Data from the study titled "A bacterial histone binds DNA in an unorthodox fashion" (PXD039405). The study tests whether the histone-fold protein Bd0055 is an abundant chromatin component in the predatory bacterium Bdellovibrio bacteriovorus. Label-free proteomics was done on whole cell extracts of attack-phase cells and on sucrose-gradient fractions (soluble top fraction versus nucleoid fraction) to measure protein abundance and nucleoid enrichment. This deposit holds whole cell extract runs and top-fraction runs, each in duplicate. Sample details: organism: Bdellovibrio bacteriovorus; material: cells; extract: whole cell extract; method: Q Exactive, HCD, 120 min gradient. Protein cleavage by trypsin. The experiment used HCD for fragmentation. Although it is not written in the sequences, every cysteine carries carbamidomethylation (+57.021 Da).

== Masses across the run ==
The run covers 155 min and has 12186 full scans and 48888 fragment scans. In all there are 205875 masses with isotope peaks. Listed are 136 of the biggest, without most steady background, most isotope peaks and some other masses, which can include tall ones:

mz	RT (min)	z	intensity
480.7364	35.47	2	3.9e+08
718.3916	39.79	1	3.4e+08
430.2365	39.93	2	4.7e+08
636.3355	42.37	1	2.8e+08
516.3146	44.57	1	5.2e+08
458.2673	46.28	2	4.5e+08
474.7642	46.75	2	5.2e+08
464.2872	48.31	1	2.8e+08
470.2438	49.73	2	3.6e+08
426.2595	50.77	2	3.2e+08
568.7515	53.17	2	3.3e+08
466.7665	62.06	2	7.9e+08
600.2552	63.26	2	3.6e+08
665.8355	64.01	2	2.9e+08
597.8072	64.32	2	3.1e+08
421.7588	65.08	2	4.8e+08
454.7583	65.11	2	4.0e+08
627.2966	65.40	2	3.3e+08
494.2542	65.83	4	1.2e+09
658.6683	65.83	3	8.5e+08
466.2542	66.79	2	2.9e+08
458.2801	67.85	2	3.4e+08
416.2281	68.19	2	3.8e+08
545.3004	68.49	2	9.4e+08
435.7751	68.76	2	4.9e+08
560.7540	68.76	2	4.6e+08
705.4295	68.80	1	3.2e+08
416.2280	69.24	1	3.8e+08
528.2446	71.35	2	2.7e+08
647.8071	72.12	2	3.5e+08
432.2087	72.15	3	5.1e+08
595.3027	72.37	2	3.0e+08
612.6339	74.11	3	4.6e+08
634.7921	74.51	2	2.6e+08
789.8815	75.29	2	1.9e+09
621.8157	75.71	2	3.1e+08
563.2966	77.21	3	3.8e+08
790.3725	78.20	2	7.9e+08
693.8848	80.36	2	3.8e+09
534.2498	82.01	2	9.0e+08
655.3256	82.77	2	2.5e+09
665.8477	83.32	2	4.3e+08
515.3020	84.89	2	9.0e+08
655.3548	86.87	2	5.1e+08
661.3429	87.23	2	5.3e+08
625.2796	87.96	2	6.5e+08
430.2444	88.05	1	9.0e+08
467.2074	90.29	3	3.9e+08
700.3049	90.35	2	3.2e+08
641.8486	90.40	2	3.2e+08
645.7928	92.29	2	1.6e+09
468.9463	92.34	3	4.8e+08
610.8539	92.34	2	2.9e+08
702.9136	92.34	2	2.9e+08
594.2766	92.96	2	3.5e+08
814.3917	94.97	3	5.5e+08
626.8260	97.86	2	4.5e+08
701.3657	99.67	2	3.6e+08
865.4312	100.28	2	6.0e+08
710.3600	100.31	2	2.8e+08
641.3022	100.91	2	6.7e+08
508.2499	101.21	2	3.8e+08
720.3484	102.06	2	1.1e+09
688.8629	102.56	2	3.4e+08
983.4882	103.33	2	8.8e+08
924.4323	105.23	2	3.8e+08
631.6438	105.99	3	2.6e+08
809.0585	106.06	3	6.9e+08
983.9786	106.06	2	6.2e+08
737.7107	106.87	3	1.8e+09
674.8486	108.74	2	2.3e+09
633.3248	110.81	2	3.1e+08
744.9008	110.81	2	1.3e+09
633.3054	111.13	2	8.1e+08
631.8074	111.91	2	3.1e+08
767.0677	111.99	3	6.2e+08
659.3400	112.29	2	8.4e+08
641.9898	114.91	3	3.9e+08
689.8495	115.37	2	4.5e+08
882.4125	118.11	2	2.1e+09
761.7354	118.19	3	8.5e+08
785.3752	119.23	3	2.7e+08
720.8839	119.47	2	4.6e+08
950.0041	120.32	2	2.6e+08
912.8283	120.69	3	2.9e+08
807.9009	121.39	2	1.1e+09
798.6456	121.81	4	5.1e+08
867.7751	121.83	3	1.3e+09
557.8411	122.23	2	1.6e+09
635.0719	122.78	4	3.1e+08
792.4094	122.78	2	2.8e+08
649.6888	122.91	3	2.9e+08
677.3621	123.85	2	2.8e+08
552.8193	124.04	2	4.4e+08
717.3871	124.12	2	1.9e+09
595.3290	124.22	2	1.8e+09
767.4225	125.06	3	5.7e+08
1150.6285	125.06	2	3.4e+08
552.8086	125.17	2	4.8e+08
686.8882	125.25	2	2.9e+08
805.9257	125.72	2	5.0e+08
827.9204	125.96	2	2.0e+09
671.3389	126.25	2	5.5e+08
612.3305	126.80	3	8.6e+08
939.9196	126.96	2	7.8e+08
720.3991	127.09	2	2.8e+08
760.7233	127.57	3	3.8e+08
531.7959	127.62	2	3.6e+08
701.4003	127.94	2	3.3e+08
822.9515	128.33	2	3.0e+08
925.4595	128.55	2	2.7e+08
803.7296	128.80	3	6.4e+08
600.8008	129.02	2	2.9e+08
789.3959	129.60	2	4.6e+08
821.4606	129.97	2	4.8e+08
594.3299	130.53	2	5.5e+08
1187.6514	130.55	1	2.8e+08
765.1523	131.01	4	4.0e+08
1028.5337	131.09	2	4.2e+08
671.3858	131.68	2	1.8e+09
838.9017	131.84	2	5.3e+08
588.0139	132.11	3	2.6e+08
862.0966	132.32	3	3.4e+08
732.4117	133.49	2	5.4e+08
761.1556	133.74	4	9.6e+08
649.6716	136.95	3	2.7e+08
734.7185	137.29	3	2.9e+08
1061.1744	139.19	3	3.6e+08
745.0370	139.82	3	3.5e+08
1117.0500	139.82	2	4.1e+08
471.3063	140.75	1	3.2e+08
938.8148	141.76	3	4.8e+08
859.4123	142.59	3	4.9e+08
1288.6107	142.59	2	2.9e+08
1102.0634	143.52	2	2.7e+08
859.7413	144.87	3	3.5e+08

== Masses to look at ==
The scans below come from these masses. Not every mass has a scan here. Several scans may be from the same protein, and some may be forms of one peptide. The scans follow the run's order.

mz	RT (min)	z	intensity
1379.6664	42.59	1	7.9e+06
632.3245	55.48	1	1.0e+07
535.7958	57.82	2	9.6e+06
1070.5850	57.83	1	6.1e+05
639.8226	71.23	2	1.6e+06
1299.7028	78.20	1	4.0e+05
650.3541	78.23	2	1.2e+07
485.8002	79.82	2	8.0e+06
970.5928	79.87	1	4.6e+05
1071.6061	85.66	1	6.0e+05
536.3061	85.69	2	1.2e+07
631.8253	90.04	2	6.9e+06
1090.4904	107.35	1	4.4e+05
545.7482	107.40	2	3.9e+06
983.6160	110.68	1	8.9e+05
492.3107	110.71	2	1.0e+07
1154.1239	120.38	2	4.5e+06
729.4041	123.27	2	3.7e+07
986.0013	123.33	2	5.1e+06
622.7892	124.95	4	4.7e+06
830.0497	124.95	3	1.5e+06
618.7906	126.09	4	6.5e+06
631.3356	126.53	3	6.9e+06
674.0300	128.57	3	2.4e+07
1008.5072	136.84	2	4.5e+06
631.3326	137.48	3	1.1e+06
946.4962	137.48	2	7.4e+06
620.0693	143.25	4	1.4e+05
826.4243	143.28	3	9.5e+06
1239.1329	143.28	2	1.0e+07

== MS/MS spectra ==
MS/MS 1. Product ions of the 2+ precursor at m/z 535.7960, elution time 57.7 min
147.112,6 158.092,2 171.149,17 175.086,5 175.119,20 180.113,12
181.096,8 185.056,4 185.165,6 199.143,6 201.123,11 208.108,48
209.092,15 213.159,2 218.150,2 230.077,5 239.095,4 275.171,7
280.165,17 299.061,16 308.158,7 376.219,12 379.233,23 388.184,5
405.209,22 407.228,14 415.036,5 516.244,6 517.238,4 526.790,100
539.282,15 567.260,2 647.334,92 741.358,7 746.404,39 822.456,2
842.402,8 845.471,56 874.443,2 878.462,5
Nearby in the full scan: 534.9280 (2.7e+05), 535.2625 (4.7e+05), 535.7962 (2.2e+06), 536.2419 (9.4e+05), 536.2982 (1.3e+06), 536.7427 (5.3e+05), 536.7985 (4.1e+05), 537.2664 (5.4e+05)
First choice: QPVVIETER
Confidence: very high
Competing matches: none
Source protein: Probable periplasmic serine endoprotease DegP-like (algY, Q6MJH7)
Marked peaks:
147.112,6[none] 158.092,2[y1-NH3+] 171.149,17[VV-CO internal] 175.086,5[none] 175.119,20[y1+] 180.113,12[none]
181.096,8[none] 185.056,4[none] 185.165,6[VI-CO internal] 199.143,6[VV internal] 201.123,11[none] 208.108,48[b2-H2O+]
209.092,15[b2-NH3+] 213.159,2[VI internal] 218.150,2[none] 230.077,5[none] 239.095,4[none] 275.171,7[none]
280.165,17[none] 299.061,16[none] 308.158,7[b3-NH3+] 376.219,12[none] 379.233,23[none] 388.184,5[y3-NH3+]
405.209,22[y3+] 407.228,14[b4-NH3+] 415.036,5[none] 516.244,6[y4-H2O+] 517.238,4[none] 526.790,100[precursor-H2O++]
539.282,15[none] 567.260,2[none] 647.334,92[y5+] 741.358,7[none] 746.404,39[y6+] 822.456,2[none]
842.402,8[none] 845.471,56[y7+] 874.443,2[none] 878.462,5[b8-H2O+]

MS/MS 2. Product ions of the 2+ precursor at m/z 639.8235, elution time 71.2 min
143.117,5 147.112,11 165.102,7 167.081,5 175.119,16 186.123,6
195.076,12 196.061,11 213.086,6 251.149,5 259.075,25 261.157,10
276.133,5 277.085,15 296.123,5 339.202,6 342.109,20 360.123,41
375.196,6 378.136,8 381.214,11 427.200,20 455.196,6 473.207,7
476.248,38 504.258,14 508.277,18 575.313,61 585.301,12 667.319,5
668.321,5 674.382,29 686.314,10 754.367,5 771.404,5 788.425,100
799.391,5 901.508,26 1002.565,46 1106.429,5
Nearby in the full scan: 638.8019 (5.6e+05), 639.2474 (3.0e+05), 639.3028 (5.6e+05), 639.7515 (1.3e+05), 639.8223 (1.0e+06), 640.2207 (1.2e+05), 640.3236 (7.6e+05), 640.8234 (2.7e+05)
First choice: EM[Oxidation]TLNVVTAER
Confidence: very high
Competing matches: none
Source protein: Probable periplasmic serine endoprotease DegP-like (algY, Q6MJH7)
Marked peaks:
143.117,5[none] 147.112,11[none] 165.102,7[none] 167.081,5[none] 175.119,16[y1+] 186.123,6[none]
195.076,12[none] 196.061,11[none] 213.086,6[b2-CH4SO+] 251.149,5[none] 259.075,25[b2-H2O+] 261.157,10[none]
276.133,5[none] 277.085,15[b2+] 296.123,5[none] 339.202,6[none] 342.109,20[none] 360.123,41[b3-H2O+]
375.196,6[y3+] 378.136,8[b3+] 381.214,11[none] 427.200,20[none] 455.196,6[none] 473.207,7[b4-H2O+]
476.248,38[y4+] 504.258,14[none] 508.277,18[none] 575.313,61[y5+] 585.301,12[none] 667.319,5[none]
668.321,5[none] 674.382,29[y6+] 686.314,10[b6-H2O+] 754.367,5[none] 771.404,5[y7-NH3+] 788.425,100[y7+]
799.391,5[none] 901.508,26[y8+] 1002.565,46[none] 1106.429,5[none]

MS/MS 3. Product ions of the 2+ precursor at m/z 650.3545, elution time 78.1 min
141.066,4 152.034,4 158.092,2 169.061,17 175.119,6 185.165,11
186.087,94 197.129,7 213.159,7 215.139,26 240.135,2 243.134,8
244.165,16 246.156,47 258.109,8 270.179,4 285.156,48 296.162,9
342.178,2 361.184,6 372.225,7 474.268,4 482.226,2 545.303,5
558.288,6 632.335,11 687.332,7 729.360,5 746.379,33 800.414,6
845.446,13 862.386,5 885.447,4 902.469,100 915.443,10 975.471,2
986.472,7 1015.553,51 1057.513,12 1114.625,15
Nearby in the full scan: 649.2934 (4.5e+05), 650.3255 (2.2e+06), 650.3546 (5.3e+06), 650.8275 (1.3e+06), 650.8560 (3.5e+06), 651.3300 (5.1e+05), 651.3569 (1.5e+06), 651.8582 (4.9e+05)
First choice: GQVIGVNSAIDAR
Confidence: very high
Competing matches: none
Source protein: Probable periplasmic serine endoprotease DegP-like (algY, Q6MJH7)
Marked peaks:
141.066,4[none] 152.034,4[none] 158.092,2[a2+] 169.061,17[b2-NH3+] 175.119,6[y1+] 185.165,11[VI-CO internal]
186.087,94[b2+] 197.129,7[none] 213.159,7[VI internal] 215.139,26[none] 240.135,2[none] 243.134,8[none]
244.165,16[none] 246.156,47[y2+] 258.109,8[none] 270.179,4[VIG internal] 285.156,48[b3+] 296.162,9[none]
342.178,2[none] 361.184,6[y3+] 372.225,7[none] 474.268,4[y4+] 482.226,2[none] 545.303,5[y5+]
558.288,6[none] 632.335,11[y6+] 687.332,7[none] 729.360,5[none] 746.379,33[y7+] 800.414,6[none]
845.446,13[y8+] 862.386,5[none] 885.447,4[y9-NH3+] 902.469,100[y9+] 915.443,10[none] 975.471,2[none]
986.472,7[none] 1015.553,51[y10+] 1057.513,12[none] 1114.625,15[y11+]

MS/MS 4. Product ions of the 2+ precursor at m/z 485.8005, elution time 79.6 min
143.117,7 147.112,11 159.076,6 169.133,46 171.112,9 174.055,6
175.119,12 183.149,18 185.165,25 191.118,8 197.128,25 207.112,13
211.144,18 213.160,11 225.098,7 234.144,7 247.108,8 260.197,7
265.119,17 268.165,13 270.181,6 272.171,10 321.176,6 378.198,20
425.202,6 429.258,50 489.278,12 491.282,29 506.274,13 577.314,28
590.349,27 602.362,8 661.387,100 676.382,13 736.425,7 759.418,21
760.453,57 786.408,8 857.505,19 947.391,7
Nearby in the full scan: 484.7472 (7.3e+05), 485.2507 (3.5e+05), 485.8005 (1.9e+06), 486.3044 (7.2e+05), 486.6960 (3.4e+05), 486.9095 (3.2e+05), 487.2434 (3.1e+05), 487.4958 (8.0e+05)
First choice: LPVAVLGSSK
Confidence: very high
Competing matches: none
Source protein: Probable periplasmic serine endoprotease DegP-like (algY, Q6MJH7)
Marked peaks:
143.117,7[VA-CO internal] 147.112,11[y1+] 159.076,6[none] 169.133,46[PV-CO internal] 171.112,9[VA internal] 174.055,6[none]
175.119,12[none] 183.149,18[a2+] 185.165,25[VL-CO internal] 191.118,8[none] 197.128,25[PV internal] 207.112,13[none]
211.144,18[b2+] 213.160,11[VL internal] 225.098,7[none] 234.144,7[y2+] 247.108,8[none] 260.197,7[none]
265.119,17[none] 268.165,13[PVA internal] 270.181,6[VAV internal] 272.171,10[none] 321.176,6[y3+] 378.198,20[y4+]
425.202,6[none] 429.258,50[y9++] 489.278,12[none] 491.282,29[y5+] 506.274,13[none] 577.314,28[none]
590.349,27[y6+] 602.362,8[none] 661.387,100[y7+] 676.382,13[none] 736.425,7[none] 759.418,21[none]
760.453,57[y8+] 786.408,8[none] 857.505,19[y9+] 947.391,7[none]

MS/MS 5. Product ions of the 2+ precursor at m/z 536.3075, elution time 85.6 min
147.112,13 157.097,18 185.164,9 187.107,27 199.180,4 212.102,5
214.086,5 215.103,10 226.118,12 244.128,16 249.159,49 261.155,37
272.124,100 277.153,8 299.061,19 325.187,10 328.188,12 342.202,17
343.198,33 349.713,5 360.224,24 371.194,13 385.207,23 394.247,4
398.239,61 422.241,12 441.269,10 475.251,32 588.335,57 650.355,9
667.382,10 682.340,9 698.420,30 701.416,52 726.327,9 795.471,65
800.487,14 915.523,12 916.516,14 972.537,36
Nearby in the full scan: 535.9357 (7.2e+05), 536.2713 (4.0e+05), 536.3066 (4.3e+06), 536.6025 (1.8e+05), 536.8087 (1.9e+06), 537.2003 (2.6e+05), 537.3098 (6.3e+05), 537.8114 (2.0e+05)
First choice: VGDVILDVNK
Confidence: very high
Competing matches: none
Source protein: Probable periplasmic serine endoprotease DegP-like (algY, Q6MJH7)
Marked peaks:
147.112,13[y1+] 157.097,18[b2+] 185.164,9[none] 187.107,27[DV-CO internal] 199.180,4[none] 212.102,5[none]
214.086,5[none] 215.103,10[DV internal] 226.118,12[none] 244.128,16[a3+] 249.159,49[none] 261.155,37[y2+]
272.124,100[b3+] 277.153,8[none] 299.061,19[none] 325.187,10[none] 328.188,12[DVI internal] 342.202,17[ILD internal]
343.198,33[y3-NH3+] 349.713,5[none] 360.224,24[y3+] 371.194,13[b4+] 385.207,23[GDVI internal] 394.247,4[none]
398.239,61[none] 422.241,12[none] 441.269,10[DVIL internal] 475.251,32[y4+] 588.335,57[y5+] 650.355,9[none]
667.382,10[none] 682.340,9[none] 698.420,30[none] 701.416,52[y6+] 726.327,9[none] 795.471,65[none]
800.487,14[y7+] 915.523,12[none] 916.516,14[none] 972.537,36[y9+]

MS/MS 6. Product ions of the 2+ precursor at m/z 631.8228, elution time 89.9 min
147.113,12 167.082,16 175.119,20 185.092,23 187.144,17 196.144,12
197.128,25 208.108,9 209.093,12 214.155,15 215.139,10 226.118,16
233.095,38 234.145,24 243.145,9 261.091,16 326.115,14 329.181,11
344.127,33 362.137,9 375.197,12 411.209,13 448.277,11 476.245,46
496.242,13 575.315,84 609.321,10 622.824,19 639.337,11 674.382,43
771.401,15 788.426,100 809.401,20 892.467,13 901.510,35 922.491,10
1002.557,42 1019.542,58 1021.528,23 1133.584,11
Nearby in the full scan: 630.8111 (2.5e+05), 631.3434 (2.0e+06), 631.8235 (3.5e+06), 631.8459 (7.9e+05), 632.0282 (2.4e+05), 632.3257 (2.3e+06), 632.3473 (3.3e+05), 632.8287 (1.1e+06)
Against scan 2, the neutral mass is about 16.00 Da lighter. Shared peaks include scan 2's y1+, y3+, y4+, y5+, y6+, y7+ and y8+. Shifted by that mass: that scan's b2+ to 261.091, b3+ to 362.137.
First choice: EMTLNVVTAER
Confidence: very high
Competing matches: none
Source protein: Probable periplasmic serine endoprotease DegP-like (algY, Q6MJH7)
Marked peaks:
147.113,12[none] 167.082,16[none] 175.119,20[y1+] 185.092,23[none] 187.144,17[TL-CO internal] 196.144,12[none]
197.128,25[TL-H2O internal] 208.108,9[none] 209.093,12[none] 214.155,15[none] 215.139,10[TL internal] 226.118,16[none]
233.095,38[a2+] 234.145,24[none] 243.145,9[none] 261.091,16[b2+] 326.115,14[none] 329.181,11[y6-NH3++]
344.127,33[b3-H2O+] 362.137,9[b3+] 375.197,12[y3+] 411.209,13[none] 448.277,11[none] 476.245,46[y4+]
496.242,13[none] 575.315,84[y5+] 609.321,10[none] 622.824,19[precursor-H2O++] 639.337,11[none] 674.382,43[y6+]
771.401,15[y7-NH3+] 788.426,100[y7+] 809.401,20[none] 892.467,13[none] 901.510,35[y8+] 922.491,10[none]
1002.557,42[y9+] 1019.542,58[none] 1021.528,23[none] 1133.584,11[none]
Probable co-eluting peptide: KNPLAELDFSK/2 at m/z 631.34, with y1+ at 147.113 | y2+ at 234.145 | b2+ at 243.145 | y4+ at 496.242 | y5+ at 609.321 | y7+ at 809.401 | y8+ at 922.491 | y9+ at 1019.542 | y10+ at 1133.584

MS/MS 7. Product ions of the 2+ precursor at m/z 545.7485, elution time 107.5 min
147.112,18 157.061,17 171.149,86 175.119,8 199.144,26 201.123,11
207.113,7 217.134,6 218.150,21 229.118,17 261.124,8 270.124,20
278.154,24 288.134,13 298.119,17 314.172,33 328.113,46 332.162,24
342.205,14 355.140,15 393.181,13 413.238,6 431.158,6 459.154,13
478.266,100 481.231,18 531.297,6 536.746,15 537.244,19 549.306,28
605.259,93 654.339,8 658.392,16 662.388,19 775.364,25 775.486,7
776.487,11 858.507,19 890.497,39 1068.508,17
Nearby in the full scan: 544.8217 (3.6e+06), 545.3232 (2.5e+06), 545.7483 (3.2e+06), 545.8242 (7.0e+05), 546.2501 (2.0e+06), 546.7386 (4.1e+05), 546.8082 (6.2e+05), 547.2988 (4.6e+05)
First choice: EWGLPDDMK
Confidence: very high
Competing matches: none
Source protein: Probable periplasmic serine endoprotease DegP-like (algY, Q6MJH7)
Marked peaks:
147.112,18[y1+] 157.061,17[none] 171.149,86[none] 175.119,8[none] 199.144,26[none] 201.123,11[none]
207.113,7[none] 217.134,6[none] 218.150,21[none] 229.118,17[none] 261.124,8[y2-NH3+] 270.124,20[none]
278.154,24[y2+] 288.134,13[a2+] 298.119,17[b2-H2O+] 314.172,33[none] 328.113,46[PDD internal] 332.162,24[none]
342.205,14[none] 355.140,15[b3-H2O+] 393.181,13[y3+] 413.238,6[none] 431.158,6[none] 459.154,13[PDDM internal]
478.266,100[none] 481.231,18[y8++] 531.297,6[none] 536.746,15[precursor-H2O++] 537.244,19[precursor-H2O++ isotope] 549.306,28[none]
605.259,93[y5+] 654.339,8[none] 658.392,16[none] 662.388,19[none] 775.364,25[y7+] 775.486,7[none]
776.487,11[none] 858.507,19[none] 890.497,39[none] 1068.508,17[none]
Probable co-eluting peptide: VVDLLAPYAK/2 at m/z 544.82, with b2+ at 199.144 | y2+ at 218.150 | b3+ at 314.172 | y4+ at 478.266 | y5+ at 549.306 | y6+ at 662.388 | y8+ at 890.497

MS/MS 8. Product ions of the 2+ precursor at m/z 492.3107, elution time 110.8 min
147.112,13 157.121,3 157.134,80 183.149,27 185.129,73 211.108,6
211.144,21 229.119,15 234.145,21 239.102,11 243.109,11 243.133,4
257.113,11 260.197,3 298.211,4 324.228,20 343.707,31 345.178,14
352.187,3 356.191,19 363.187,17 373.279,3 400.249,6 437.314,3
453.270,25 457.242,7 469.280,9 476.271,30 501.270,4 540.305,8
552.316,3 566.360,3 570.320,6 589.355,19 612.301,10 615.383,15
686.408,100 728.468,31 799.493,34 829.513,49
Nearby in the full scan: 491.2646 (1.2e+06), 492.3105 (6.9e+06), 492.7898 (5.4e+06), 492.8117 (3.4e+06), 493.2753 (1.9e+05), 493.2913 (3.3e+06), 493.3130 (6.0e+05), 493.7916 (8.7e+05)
First choice: AILPILESK
Confidence: very high
Competing matches: none
Source protein: Probable periplasmic serine endoprotease DegP-like (algY, Q6MJH7)
Marked peaks:
147.112,13[y1+] 157.121,3[none] 157.134,80[a2+] 183.149,27[LP-CO internal] 185.129,73[b2+] 211.108,6[none]
211.144,21[LP internal] 229.119,15[none] 234.145,21[y2+] 239.102,11[none] 243.109,11[none] 243.133,4[LE internal]
257.113,11[none] 260.197,3[none] 298.211,4[b3+] 324.228,20[ILP internal] 343.707,31[y6++] 345.178,14[y3-H2O+]
352.187,3[none] 356.191,19[none] 363.187,17[y3+] 373.279,3[none] 400.249,6[y7++] 437.314,3[ILPI internal]
453.270,25[PILE internal] 457.242,7[none] 469.280,9[none] 476.271,30[y4+] 501.270,4[none] 540.305,8[PILES internal]
552.316,3[none] 566.360,3[none] 570.320,6[none] 589.355,19[y5+] 612.301,10[none] 615.383,15[none]
686.408,100[y6+] 728.468,31[none] 799.493,34[y7+] 829.513,49[none]

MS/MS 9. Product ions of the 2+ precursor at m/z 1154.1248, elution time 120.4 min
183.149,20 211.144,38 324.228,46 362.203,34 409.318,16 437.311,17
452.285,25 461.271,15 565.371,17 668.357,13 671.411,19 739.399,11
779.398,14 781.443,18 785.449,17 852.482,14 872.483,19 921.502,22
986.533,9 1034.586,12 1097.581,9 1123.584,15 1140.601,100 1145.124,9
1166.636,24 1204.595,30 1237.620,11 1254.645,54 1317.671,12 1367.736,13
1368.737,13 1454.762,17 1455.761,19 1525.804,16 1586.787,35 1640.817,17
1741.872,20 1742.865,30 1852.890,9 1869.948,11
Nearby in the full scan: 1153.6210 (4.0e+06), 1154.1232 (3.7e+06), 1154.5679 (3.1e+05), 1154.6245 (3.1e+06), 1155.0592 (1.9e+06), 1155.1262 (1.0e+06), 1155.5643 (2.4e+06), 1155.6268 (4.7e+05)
First choice: IPLLQTDASINPGNSGGPLVNTK via the M+1 peak
Confidence: high
Competing matches: none
Source protein: Probable periplasmic serine endoprotease DegP-like (algY, Q6MJH7)
Marked peaks:
183.149,20[a2+] 211.144,38[b2+] 324.228,46[b3+] 362.203,34[y3+] 409.318,16[a4+] 437.311,17[b4+]
452.285,25[PLLQ internal] 461.271,15[y4+] 565.371,17[b5+] 668.357,13[PLLQTD internal] 671.411,19[y6+] 739.399,11[none]
779.398,14[none] 781.443,18[b7+] 785.449,17[y8+] 852.482,14[b8+] 872.483,19[y9+] 921.502,22[b9-H2O+]
986.533,9[y10+] 1034.586,12[b10-H2O+] 1097.581,9[none] 1123.584,15[y12-NH3+] 1140.601,100[y12+] 1145.124,9[none]
1166.636,24[b11+] 1204.595,30[none] 1237.620,11[y13-NH3+] 1254.645,54[y13+] 1317.671,12[none] 1367.736,13[y14+]
1368.737,13[y14+ isotope] 1454.762,17[y15+] 1455.761,19[y15+ isotope] 1525.804,16[y16+] 1586.787,35[none] 1640.817,17[y17+]
1741.872,20[y18+] 1742.865,30[y18+ isotope] 1852.890,9[y19-NH3+] 1869.948,11[y19+]

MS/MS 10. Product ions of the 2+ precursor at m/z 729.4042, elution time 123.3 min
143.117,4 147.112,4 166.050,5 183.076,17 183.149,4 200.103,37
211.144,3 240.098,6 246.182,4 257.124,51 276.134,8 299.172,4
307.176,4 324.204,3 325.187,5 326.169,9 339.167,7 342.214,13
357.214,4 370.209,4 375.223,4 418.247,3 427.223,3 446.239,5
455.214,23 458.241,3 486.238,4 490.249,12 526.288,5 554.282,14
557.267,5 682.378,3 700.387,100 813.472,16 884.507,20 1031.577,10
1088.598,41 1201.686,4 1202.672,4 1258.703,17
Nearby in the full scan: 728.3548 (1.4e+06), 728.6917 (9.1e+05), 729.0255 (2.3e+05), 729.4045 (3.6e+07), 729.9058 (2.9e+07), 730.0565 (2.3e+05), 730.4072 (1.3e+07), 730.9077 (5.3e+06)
First choice: AQGIGFAIPIDEVK
Confidence: very high
Competing matches: none
Source protein: Probable periplasmic serine endoprotease DegP-like (algY, Q6MJH7)
Marked peaks:
143.117,4[none] 147.112,4[y1+] 166.050,5[none] 183.076,17[b2-NH3+] 183.149,4[IP-CO internal] 200.103,37[b2+]
211.144,3[IP internal] 240.098,6[b3-NH3+] 246.182,4[y2+] 257.124,51[b3+] 276.134,8[GFA internal] 299.172,4[QGI internal]
307.176,4[none] 324.204,3[none] 325.187,5[none] 326.169,9[PID internal] 339.167,7[none] 342.214,13[a4+]
357.214,4[y3-H2O+] 370.209,4[b4+] 375.223,4[y3+] 418.247,3[none] 427.223,3[none] 446.239,5[none]
455.214,23[PIDE internal] 458.241,3[none] 486.238,4[none] 490.249,12[y4+] 526.288,5[none] 554.282,14[PIDEV internal]
557.267,5[b6-NH3+] 682.378,3[y6-H2O+] 700.387,100[y6+] 813.472,16[y7+] 884.507,20[y8+] 1031.577,10[y9+]
1088.598,41[y10+] 1201.686,4[y11+] 1202.672,4[none] 1258.703,17[y12+]

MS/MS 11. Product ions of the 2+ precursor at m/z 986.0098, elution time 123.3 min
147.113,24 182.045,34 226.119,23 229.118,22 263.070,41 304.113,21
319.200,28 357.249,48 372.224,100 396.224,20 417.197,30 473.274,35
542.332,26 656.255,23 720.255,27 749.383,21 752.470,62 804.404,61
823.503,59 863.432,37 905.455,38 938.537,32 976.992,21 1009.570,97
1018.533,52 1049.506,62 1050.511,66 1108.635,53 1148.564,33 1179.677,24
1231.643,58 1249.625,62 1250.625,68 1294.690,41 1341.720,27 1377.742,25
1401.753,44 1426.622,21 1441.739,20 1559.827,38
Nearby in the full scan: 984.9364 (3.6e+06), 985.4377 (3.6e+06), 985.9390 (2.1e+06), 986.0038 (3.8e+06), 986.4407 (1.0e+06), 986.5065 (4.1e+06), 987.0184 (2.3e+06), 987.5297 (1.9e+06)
First choice: TSLDLM[Oxidation]DAVADAPIGQPIK
Confidence: very high
Competing matches: none
Source protein: Probable periplasmic serine endoprotease DegP-like (algY, Q6MJH7)
Marked peaks:
147.113,24[y1+] 182.045,34[none] 226.119,23[none] 229.118,22[none] 263.070,41[none] 304.113,21[none]
319.200,28[none] 357.249,48[y3+] 372.224,100[none] 396.224,20[PIGQ internal] 417.197,30[b4+] 473.274,35[none]
542.332,26[y5+] 656.255,23[none] 720.255,27[none] 749.383,21[none] 752.470,62[y7+] 804.404,61[none]
823.503,59[y8+] 863.432,37[none] 905.455,38[none] 938.537,32[y9+] 976.992,21[precursor-H2O++] 1009.570,97[y10+]
1018.533,52[none] 1049.506,62[none] 1050.511,66[none] 1108.635,53[y11+] 1148.564,33[none] 1179.677,24[y12+]
1231.643,58[none] 1249.625,62[none] 1250.625,68[none] 1294.690,41[y13+] 1341.720,27[none] 1377.742,25[y14-CH4SO+]
1401.753,44[none] 1426.622,21[none] 1441.739,20[y14+] 1559.827,38[none]
Probable co-eluting peptide: DM[Oxidation]EDNVTVWNFETPQK/2 at m/z 984.94, with b2+ at 263.070 | y3+ at 372.224 | y4+ at 473.274 | b6+ at 720.255 | y6+ at 749.383 | y7+ at 863.432 | y8+ at 1049.506 | y10+ at 1249.625

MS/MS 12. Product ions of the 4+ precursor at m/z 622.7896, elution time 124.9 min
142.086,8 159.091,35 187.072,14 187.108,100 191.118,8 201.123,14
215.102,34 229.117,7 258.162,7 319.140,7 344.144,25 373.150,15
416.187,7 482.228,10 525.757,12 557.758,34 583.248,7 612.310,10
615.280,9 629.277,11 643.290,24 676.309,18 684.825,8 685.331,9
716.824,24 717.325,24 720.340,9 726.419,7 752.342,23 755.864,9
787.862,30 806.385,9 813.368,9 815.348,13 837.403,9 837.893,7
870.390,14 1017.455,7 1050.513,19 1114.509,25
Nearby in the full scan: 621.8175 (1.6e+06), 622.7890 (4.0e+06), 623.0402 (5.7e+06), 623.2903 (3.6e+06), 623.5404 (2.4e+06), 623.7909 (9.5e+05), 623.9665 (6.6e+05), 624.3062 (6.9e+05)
First choice: DVEVGEWVAAFGNPFGHGHSM[Oxidation]TK
Confidence: very high
Competing matches: none
Source protein: Probable periplasmic serine endoprotease DegP-like (algY, Q6MJH7)
Marked peaks:
142.086,8[none] 159.091,35[imm. W] 187.072,14[GE internal] 187.108,100[a2+] 191.118,8[none] 201.123,14[VE-CO internal]
215.102,34[b2+] 229.117,7[VE internal] 258.162,7[none] 319.140,7[FGN internal] 344.144,25[b3+] 373.150,15[GEW internal]
416.187,7[none] 482.228,10[y4+] 525.757,12[y10-CH4SO++] 557.758,34[y10++] 583.248,7[none] 612.310,10[y6-CH4SO+]
615.280,9[none] 629.277,11[b6+] 643.290,24[y12++] 676.309,18[y6+] 684.825,8[y13-CH4SO++] 685.331,9[y13-CH4SO++ isotope]
716.824,24[y13++] 717.325,24[y13++ isotope] 720.340,9[y14-CH4SO++] 726.419,7[none] 752.342,23[y14++] 755.864,9[y15-CH4SO++]
787.862,30[y15++] 806.385,9[y8-CH4SO+] 813.368,9[y7+] 815.348,13[none] 837.403,9[y16++] 837.893,7[none]
870.390,14[y8+] 1017.455,7[y9+] 1050.513,19[y10-CH4SO+] 1114.509,25[y10+]

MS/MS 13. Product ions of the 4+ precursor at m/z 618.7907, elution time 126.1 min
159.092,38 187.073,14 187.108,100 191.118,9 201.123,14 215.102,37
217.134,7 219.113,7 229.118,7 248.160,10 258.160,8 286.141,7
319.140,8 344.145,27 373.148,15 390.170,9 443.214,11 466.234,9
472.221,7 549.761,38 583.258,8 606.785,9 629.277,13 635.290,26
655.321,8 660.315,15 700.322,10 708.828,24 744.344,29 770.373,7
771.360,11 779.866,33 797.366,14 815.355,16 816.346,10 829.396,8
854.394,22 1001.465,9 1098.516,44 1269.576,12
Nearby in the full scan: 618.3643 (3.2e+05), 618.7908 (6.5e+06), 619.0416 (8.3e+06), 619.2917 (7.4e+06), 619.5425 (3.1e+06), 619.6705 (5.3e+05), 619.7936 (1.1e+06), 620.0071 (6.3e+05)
Against scan 12, the neutral mass is about 16.00 Da lighter. Shared peaks include scan 12's b2+, b3+ and b6+. Moved by the same mass: scan 12's y4+ to 466.234, y6+ to 660.315, y7+ to 797.366, y8+ to 854.394, y9+ to 1001.465.
First choice: DVEVGEWVAAFGNPFGHGHSMTK
Confidence: very high
Competing matches: none
Source protein: Probable periplasmic serine endoprotease DegP-like (algY, Q6MJH7)
Marked peaks:
159.092,38[imm. W] 187.073,14[GE internal] 187.108,100[a2+] 191.118,9[AF-CO internal] 201.123,14[VE-CO internal] 215.102,37[b2+]
217.134,7[none] 219.113,7[AF internal] 229.118,7[VE internal] 248.160,10[y2+] 258.160,8[none] 286.141,7[EVG internal]
319.140,8[FGN internal] 344.145,27[b3+] 373.148,15[GEW internal] 390.170,9[none] 443.214,11[b4+] 466.234,9[y4+]
472.221,7[VGEW internal] 549.761,38[y10++] 583.258,8[none] 606.785,9[y11++] 629.277,13[b6+] 635.290,26[y12++]
655.321,8[none] 660.315,15[y6+] 700.322,10[y13-NH3++] 708.828,24[y13++] 744.344,29[y14++] 770.373,7[none]
771.360,11[y15-NH3++] 779.866,33[y15++] 797.366,14[y7+] 815.355,16[b7+] 816.346,10[none] 829.396,8[y16++]
854.394,22[y8+] 1001.465,9[y9+] 1098.516,44[y10+] 1269.576,12[y12+]

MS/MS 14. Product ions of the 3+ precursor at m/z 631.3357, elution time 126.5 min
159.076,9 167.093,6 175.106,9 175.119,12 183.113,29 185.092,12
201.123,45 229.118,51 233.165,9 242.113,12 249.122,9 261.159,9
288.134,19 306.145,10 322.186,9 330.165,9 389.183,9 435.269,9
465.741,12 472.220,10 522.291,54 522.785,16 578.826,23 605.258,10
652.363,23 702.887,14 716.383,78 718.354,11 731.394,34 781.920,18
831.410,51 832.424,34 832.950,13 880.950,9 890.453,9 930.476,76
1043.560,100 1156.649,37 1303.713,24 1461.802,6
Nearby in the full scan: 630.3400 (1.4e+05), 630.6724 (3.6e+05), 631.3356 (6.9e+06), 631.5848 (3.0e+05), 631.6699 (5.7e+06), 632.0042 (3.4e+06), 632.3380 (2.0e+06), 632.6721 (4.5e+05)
First choice: APFDLGFTVIDPTTELR
Confidence: moderate
Competing matches: none
Source protein: Probable periplasmic serine endoprotease DegP-like (algY, Q6MJH7), if the peptide is right
Marked peaks:
159.076,9[none] 167.093,6[none] 175.106,9[none] 175.119,12[y1+] 183.113,29[TV-H2O internal] 185.092,12[none]
201.123,45[TV internal] 229.118,51[DL internal] 233.165,9[none] 242.113,12[none] 249.122,9[FT internal] 261.159,9[none]
288.134,19[none] 306.145,10[none] 322.186,9[none] 330.165,9[none] 389.183,9[none] 435.269,9[none]
465.741,12[none] 472.220,10[none] 522.291,54[y9++] 522.785,16[none] 578.826,23[none] 605.258,10[none]
652.363,23[none] 702.887,14[none] 716.383,78[y6+] 718.354,11[none] 731.394,34[y13++] 781.920,18[none]
831.410,51[y7+] 832.424,34[none] 832.950,13[none] 880.950,9[none] 890.453,9[none] 930.476,76[b9-H2O+]
1043.560,100[y9+] 1156.649,37[none] 1303.713,24[none] 1461.802,6[y13+]

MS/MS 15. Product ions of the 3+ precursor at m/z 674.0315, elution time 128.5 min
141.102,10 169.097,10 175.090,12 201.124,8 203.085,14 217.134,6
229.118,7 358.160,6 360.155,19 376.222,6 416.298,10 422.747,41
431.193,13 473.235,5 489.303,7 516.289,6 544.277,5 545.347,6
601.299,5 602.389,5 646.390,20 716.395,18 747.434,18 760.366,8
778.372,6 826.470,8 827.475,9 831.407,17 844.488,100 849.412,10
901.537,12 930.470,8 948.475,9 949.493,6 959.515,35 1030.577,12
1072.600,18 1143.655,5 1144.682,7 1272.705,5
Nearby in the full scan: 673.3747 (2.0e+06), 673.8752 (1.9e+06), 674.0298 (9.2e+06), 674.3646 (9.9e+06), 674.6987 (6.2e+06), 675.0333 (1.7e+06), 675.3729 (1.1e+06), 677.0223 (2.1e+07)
First choice: APFDLGFTVIDPTTELRK
Confidence: very high
Competing matches: none
Source protein: Probable periplasmic serine endoprotease DegP-like (algY, Q6MJH7)
Marked peaks:
141.102,10[a2+] 169.097,10[b2+] 175.090,12[none] 201.124,8[TV internal] 203.085,14[none] 217.134,6[none]
229.118,7[DL internal] 358.160,6[none] 360.155,19[PFD internal] 376.222,6[none] 416.298,10[y3+] 422.747,41[y7++]
431.193,13[b4+] 473.235,5[PFDL internal] 489.303,7[none] 516.289,6[none] 544.277,5[b5+] 545.347,6[none]
601.299,5[b6+] 602.389,5[none] 646.390,20[y5+] 716.395,18[none] 747.434,18[y6+] 760.366,8[none]
778.372,6[none] 826.470,8[y7-H2O+] 827.475,9[y7-H2O+ isotope] 831.407,17[b8-H2O+] 844.488,100[y7+] 849.412,10[b8+]
901.537,12[none] 930.470,8[b9-H2O+] 948.475,9[b9+] 949.493,6[none] 959.515,35[y8+] 1030.577,12[none]
1072.600,18[y9+] 1143.655,5[none] 1144.682,7[none] 1272.705,5[y11+]
Probable co-eluting peptide: AMLEDIAILTGAK/2 at m/z 673.37, with b2+ at 203.085 | y4+ at 376.222 | y5+ at 489.303 | y6+ at 602.389 | y9+ at 901.537 | y10+ at 1030.577 | y11+ at 1143.655

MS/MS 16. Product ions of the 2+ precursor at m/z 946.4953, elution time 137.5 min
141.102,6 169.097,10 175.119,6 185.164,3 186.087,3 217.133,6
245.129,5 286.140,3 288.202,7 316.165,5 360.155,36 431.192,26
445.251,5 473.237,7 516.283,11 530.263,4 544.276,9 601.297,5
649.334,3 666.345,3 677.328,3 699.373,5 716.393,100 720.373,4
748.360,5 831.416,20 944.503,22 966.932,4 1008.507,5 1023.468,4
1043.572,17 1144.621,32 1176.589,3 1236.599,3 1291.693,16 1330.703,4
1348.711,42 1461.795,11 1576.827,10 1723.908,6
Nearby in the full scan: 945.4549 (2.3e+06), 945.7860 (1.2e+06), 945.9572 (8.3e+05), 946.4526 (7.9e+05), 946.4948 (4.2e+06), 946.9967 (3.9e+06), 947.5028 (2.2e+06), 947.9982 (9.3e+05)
Relative to scan 15, this peptide measures about 128.10 Da lighter. The peaks in common include scan 15's b2+, b4+, b5+ and b6+. Moved by the same mass: scan 15's y3+ to 288.202 (y2+ here), y7+ to 716.393 (y6+ here), y8+ to 831.416 (y7+ here), y9+ to 944.503 (y8+ here), y11+ to 1144.621 (y10+ here).
First choice: APFDLGFTVIDPTTELR
Confidence: very high
Competing matches: none
Source protein: Probable periplasmic serine endoprotease DegP-like (algY, Q6MJH7)
Marked peaks:
141.102,6[a2+] 169.097,10[b2+] 175.119,6[y1+] 185.164,3[none] 186.087,3[none] 217.133,6[PF-CO internal]
245.129,5[PF internal] 286.140,3[DLG internal] 288.202,7[y2+] 316.165,5[b3+] 360.155,36[PFD internal] 431.192,26[b4+]
445.251,5[none] 473.237,7[PFDL internal] 516.283,11[a5+] 530.263,4[PFDLG internal] 544.276,9[b5+] 601.297,5[b6+]
649.334,3[none] 666.345,3[y12-NH3++] 677.328,3[PFDLGF internal] 699.373,5[y6-NH3+] 716.393,100[y6+] 720.373,4[a7+]
748.360,5[b7+] 831.416,20[y7+] 944.503,22[y8+] 966.932,4[none] 1008.507,5[none] 1023.468,4[none]
1043.572,17[y9+] 1144.621,32[y10+] 1176.589,3[b11+] 1236.599,3[none] 1291.693,16[y11+] 1330.703,4[y12-H2O+]
1348.711,42[y12+] 1461.795,11[y13+] 1576.827,10[y14+] 1723.908,6[none]

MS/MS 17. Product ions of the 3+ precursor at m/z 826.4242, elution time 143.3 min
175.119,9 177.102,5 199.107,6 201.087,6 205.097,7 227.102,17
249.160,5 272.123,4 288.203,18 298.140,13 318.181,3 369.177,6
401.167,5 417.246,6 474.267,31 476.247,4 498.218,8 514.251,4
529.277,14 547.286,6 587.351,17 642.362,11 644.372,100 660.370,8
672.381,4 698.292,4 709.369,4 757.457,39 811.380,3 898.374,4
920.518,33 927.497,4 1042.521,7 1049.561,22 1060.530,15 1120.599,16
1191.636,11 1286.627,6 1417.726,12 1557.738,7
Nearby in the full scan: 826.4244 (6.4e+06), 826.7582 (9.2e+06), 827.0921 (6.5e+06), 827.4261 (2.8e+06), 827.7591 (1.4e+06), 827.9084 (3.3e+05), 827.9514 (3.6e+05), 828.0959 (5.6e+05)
First choice: GFLGTALGDLDPEAAEYLGLGELR
Confidence: very high
Competing matches: none
Source protein: Probable periplasmic serine endoprotease DegP-like (algY, Q6MJH7)
Marked peaks:
175.119,9[y1+] 177.102,5[a2+] 199.107,6[PE-CO internal] 201.087,6[EA internal] 205.097,7[b2+] 227.102,17[PE internal]
249.160,5[none] 272.123,4[EAA internal] 288.203,18[y2+] 298.140,13[PEA internal] 318.181,3[b3+] 369.177,6[PEAA internal]
401.167,5[GDLD internal] 417.246,6[y3+] 474.267,31[y4+] 476.247,4[b5+] 498.218,8[PEAAE internal] 514.251,4[none]
529.277,14[b6-H2O+] 547.286,6[b6+] 587.351,17[y5+] 642.362,11[b7-H2O+] 644.372,100[y6+] 660.370,8[b7+]
672.381,4[none] 698.292,4[none] 709.369,4[y13++] 757.457,39[y7+] 811.380,3[none] 898.374,4[none]
920.518,33[y8+] 927.497,4[b10-H2O+] 1042.521,7[b11-H2O+] 1049.561,22[y9+] 1060.530,15[b11+] 1120.599,16[y10+]
1191.636,11[y11+] 1286.627,6[b13+] 1417.726,12[y13+] 1557.738,7[b16+]

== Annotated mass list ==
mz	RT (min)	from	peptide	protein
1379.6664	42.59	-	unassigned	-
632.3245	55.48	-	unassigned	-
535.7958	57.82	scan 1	QPVVIETER	algY
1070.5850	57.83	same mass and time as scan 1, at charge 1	QPVVIETER	algY
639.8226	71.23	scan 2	EM[Oxidation]TLNVVTAER	algY
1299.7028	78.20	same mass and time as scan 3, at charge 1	GQVIGVNSAIDAR	algY
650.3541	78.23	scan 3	GQVIGVNSAIDAR	algY
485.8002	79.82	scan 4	LPVAVLGSSK	algY
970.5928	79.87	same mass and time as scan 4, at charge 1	LPVAVLGSSK	algY
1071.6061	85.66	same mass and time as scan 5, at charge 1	VGDVILDVNK	algY
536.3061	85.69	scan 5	VGDVILDVNK	algY
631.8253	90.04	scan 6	EMTLNVVTAER	algY
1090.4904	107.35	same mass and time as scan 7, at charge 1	EWGLPDDMK	algY
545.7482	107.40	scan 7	EWGLPDDMK	algY
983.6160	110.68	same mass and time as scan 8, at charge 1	AILPILESK	algY
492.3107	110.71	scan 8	AILPILESK	algY
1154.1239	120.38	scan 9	IPLLQTDASINPGNSGGPLVNTK via the M+1 peak	algY
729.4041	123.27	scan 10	AQGIGFAIPIDEVK	algY
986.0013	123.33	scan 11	TSLDLM[Oxidation]DAVADAPIGQPIK	algY
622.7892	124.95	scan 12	DVEVGEWVAAFGNPFGHGHSM[Oxidation]TK	algY
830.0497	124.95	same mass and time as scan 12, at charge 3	DVEVGEWVAAFGNPFGHGHSM[Oxidation]TK	algY
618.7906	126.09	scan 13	DVEVGEWVAAFGNPFGHGHSMTK	algY
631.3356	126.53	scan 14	APFDLGFTVIDPTTELR (uncertain)	algY, if the peptide is right
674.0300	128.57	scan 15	APFDLGFTVIDPTTELRK	algY
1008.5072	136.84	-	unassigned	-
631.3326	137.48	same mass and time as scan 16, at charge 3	APFDLGFTVIDPTTELR	algY
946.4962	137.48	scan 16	APFDLGFTVIDPTTELR	algY
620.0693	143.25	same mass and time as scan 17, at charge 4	GFLGTALGDLDPEAAEYLGLGELR	algY
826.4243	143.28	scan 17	GFLGTALGDLDPEAAEYLGLGELR	algY
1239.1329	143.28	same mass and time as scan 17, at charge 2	GFLGTALGDLDPEAAEYLGLGELR	algY

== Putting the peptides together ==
- Scans 1, 2, 3, 4, 5, 6, 7, 8, 9, 10, 11, 12, 13, 15, 16 and 17: 14 peptides of Probable periplasmic serine endoprotease DegP-like (algY, Q6MJH7). These scans cover residues 160-192, 208-266, 272-295, 329-347, 356-366, 385-420 and 431-440 of its 474 residues. Scan 14 may belong here too.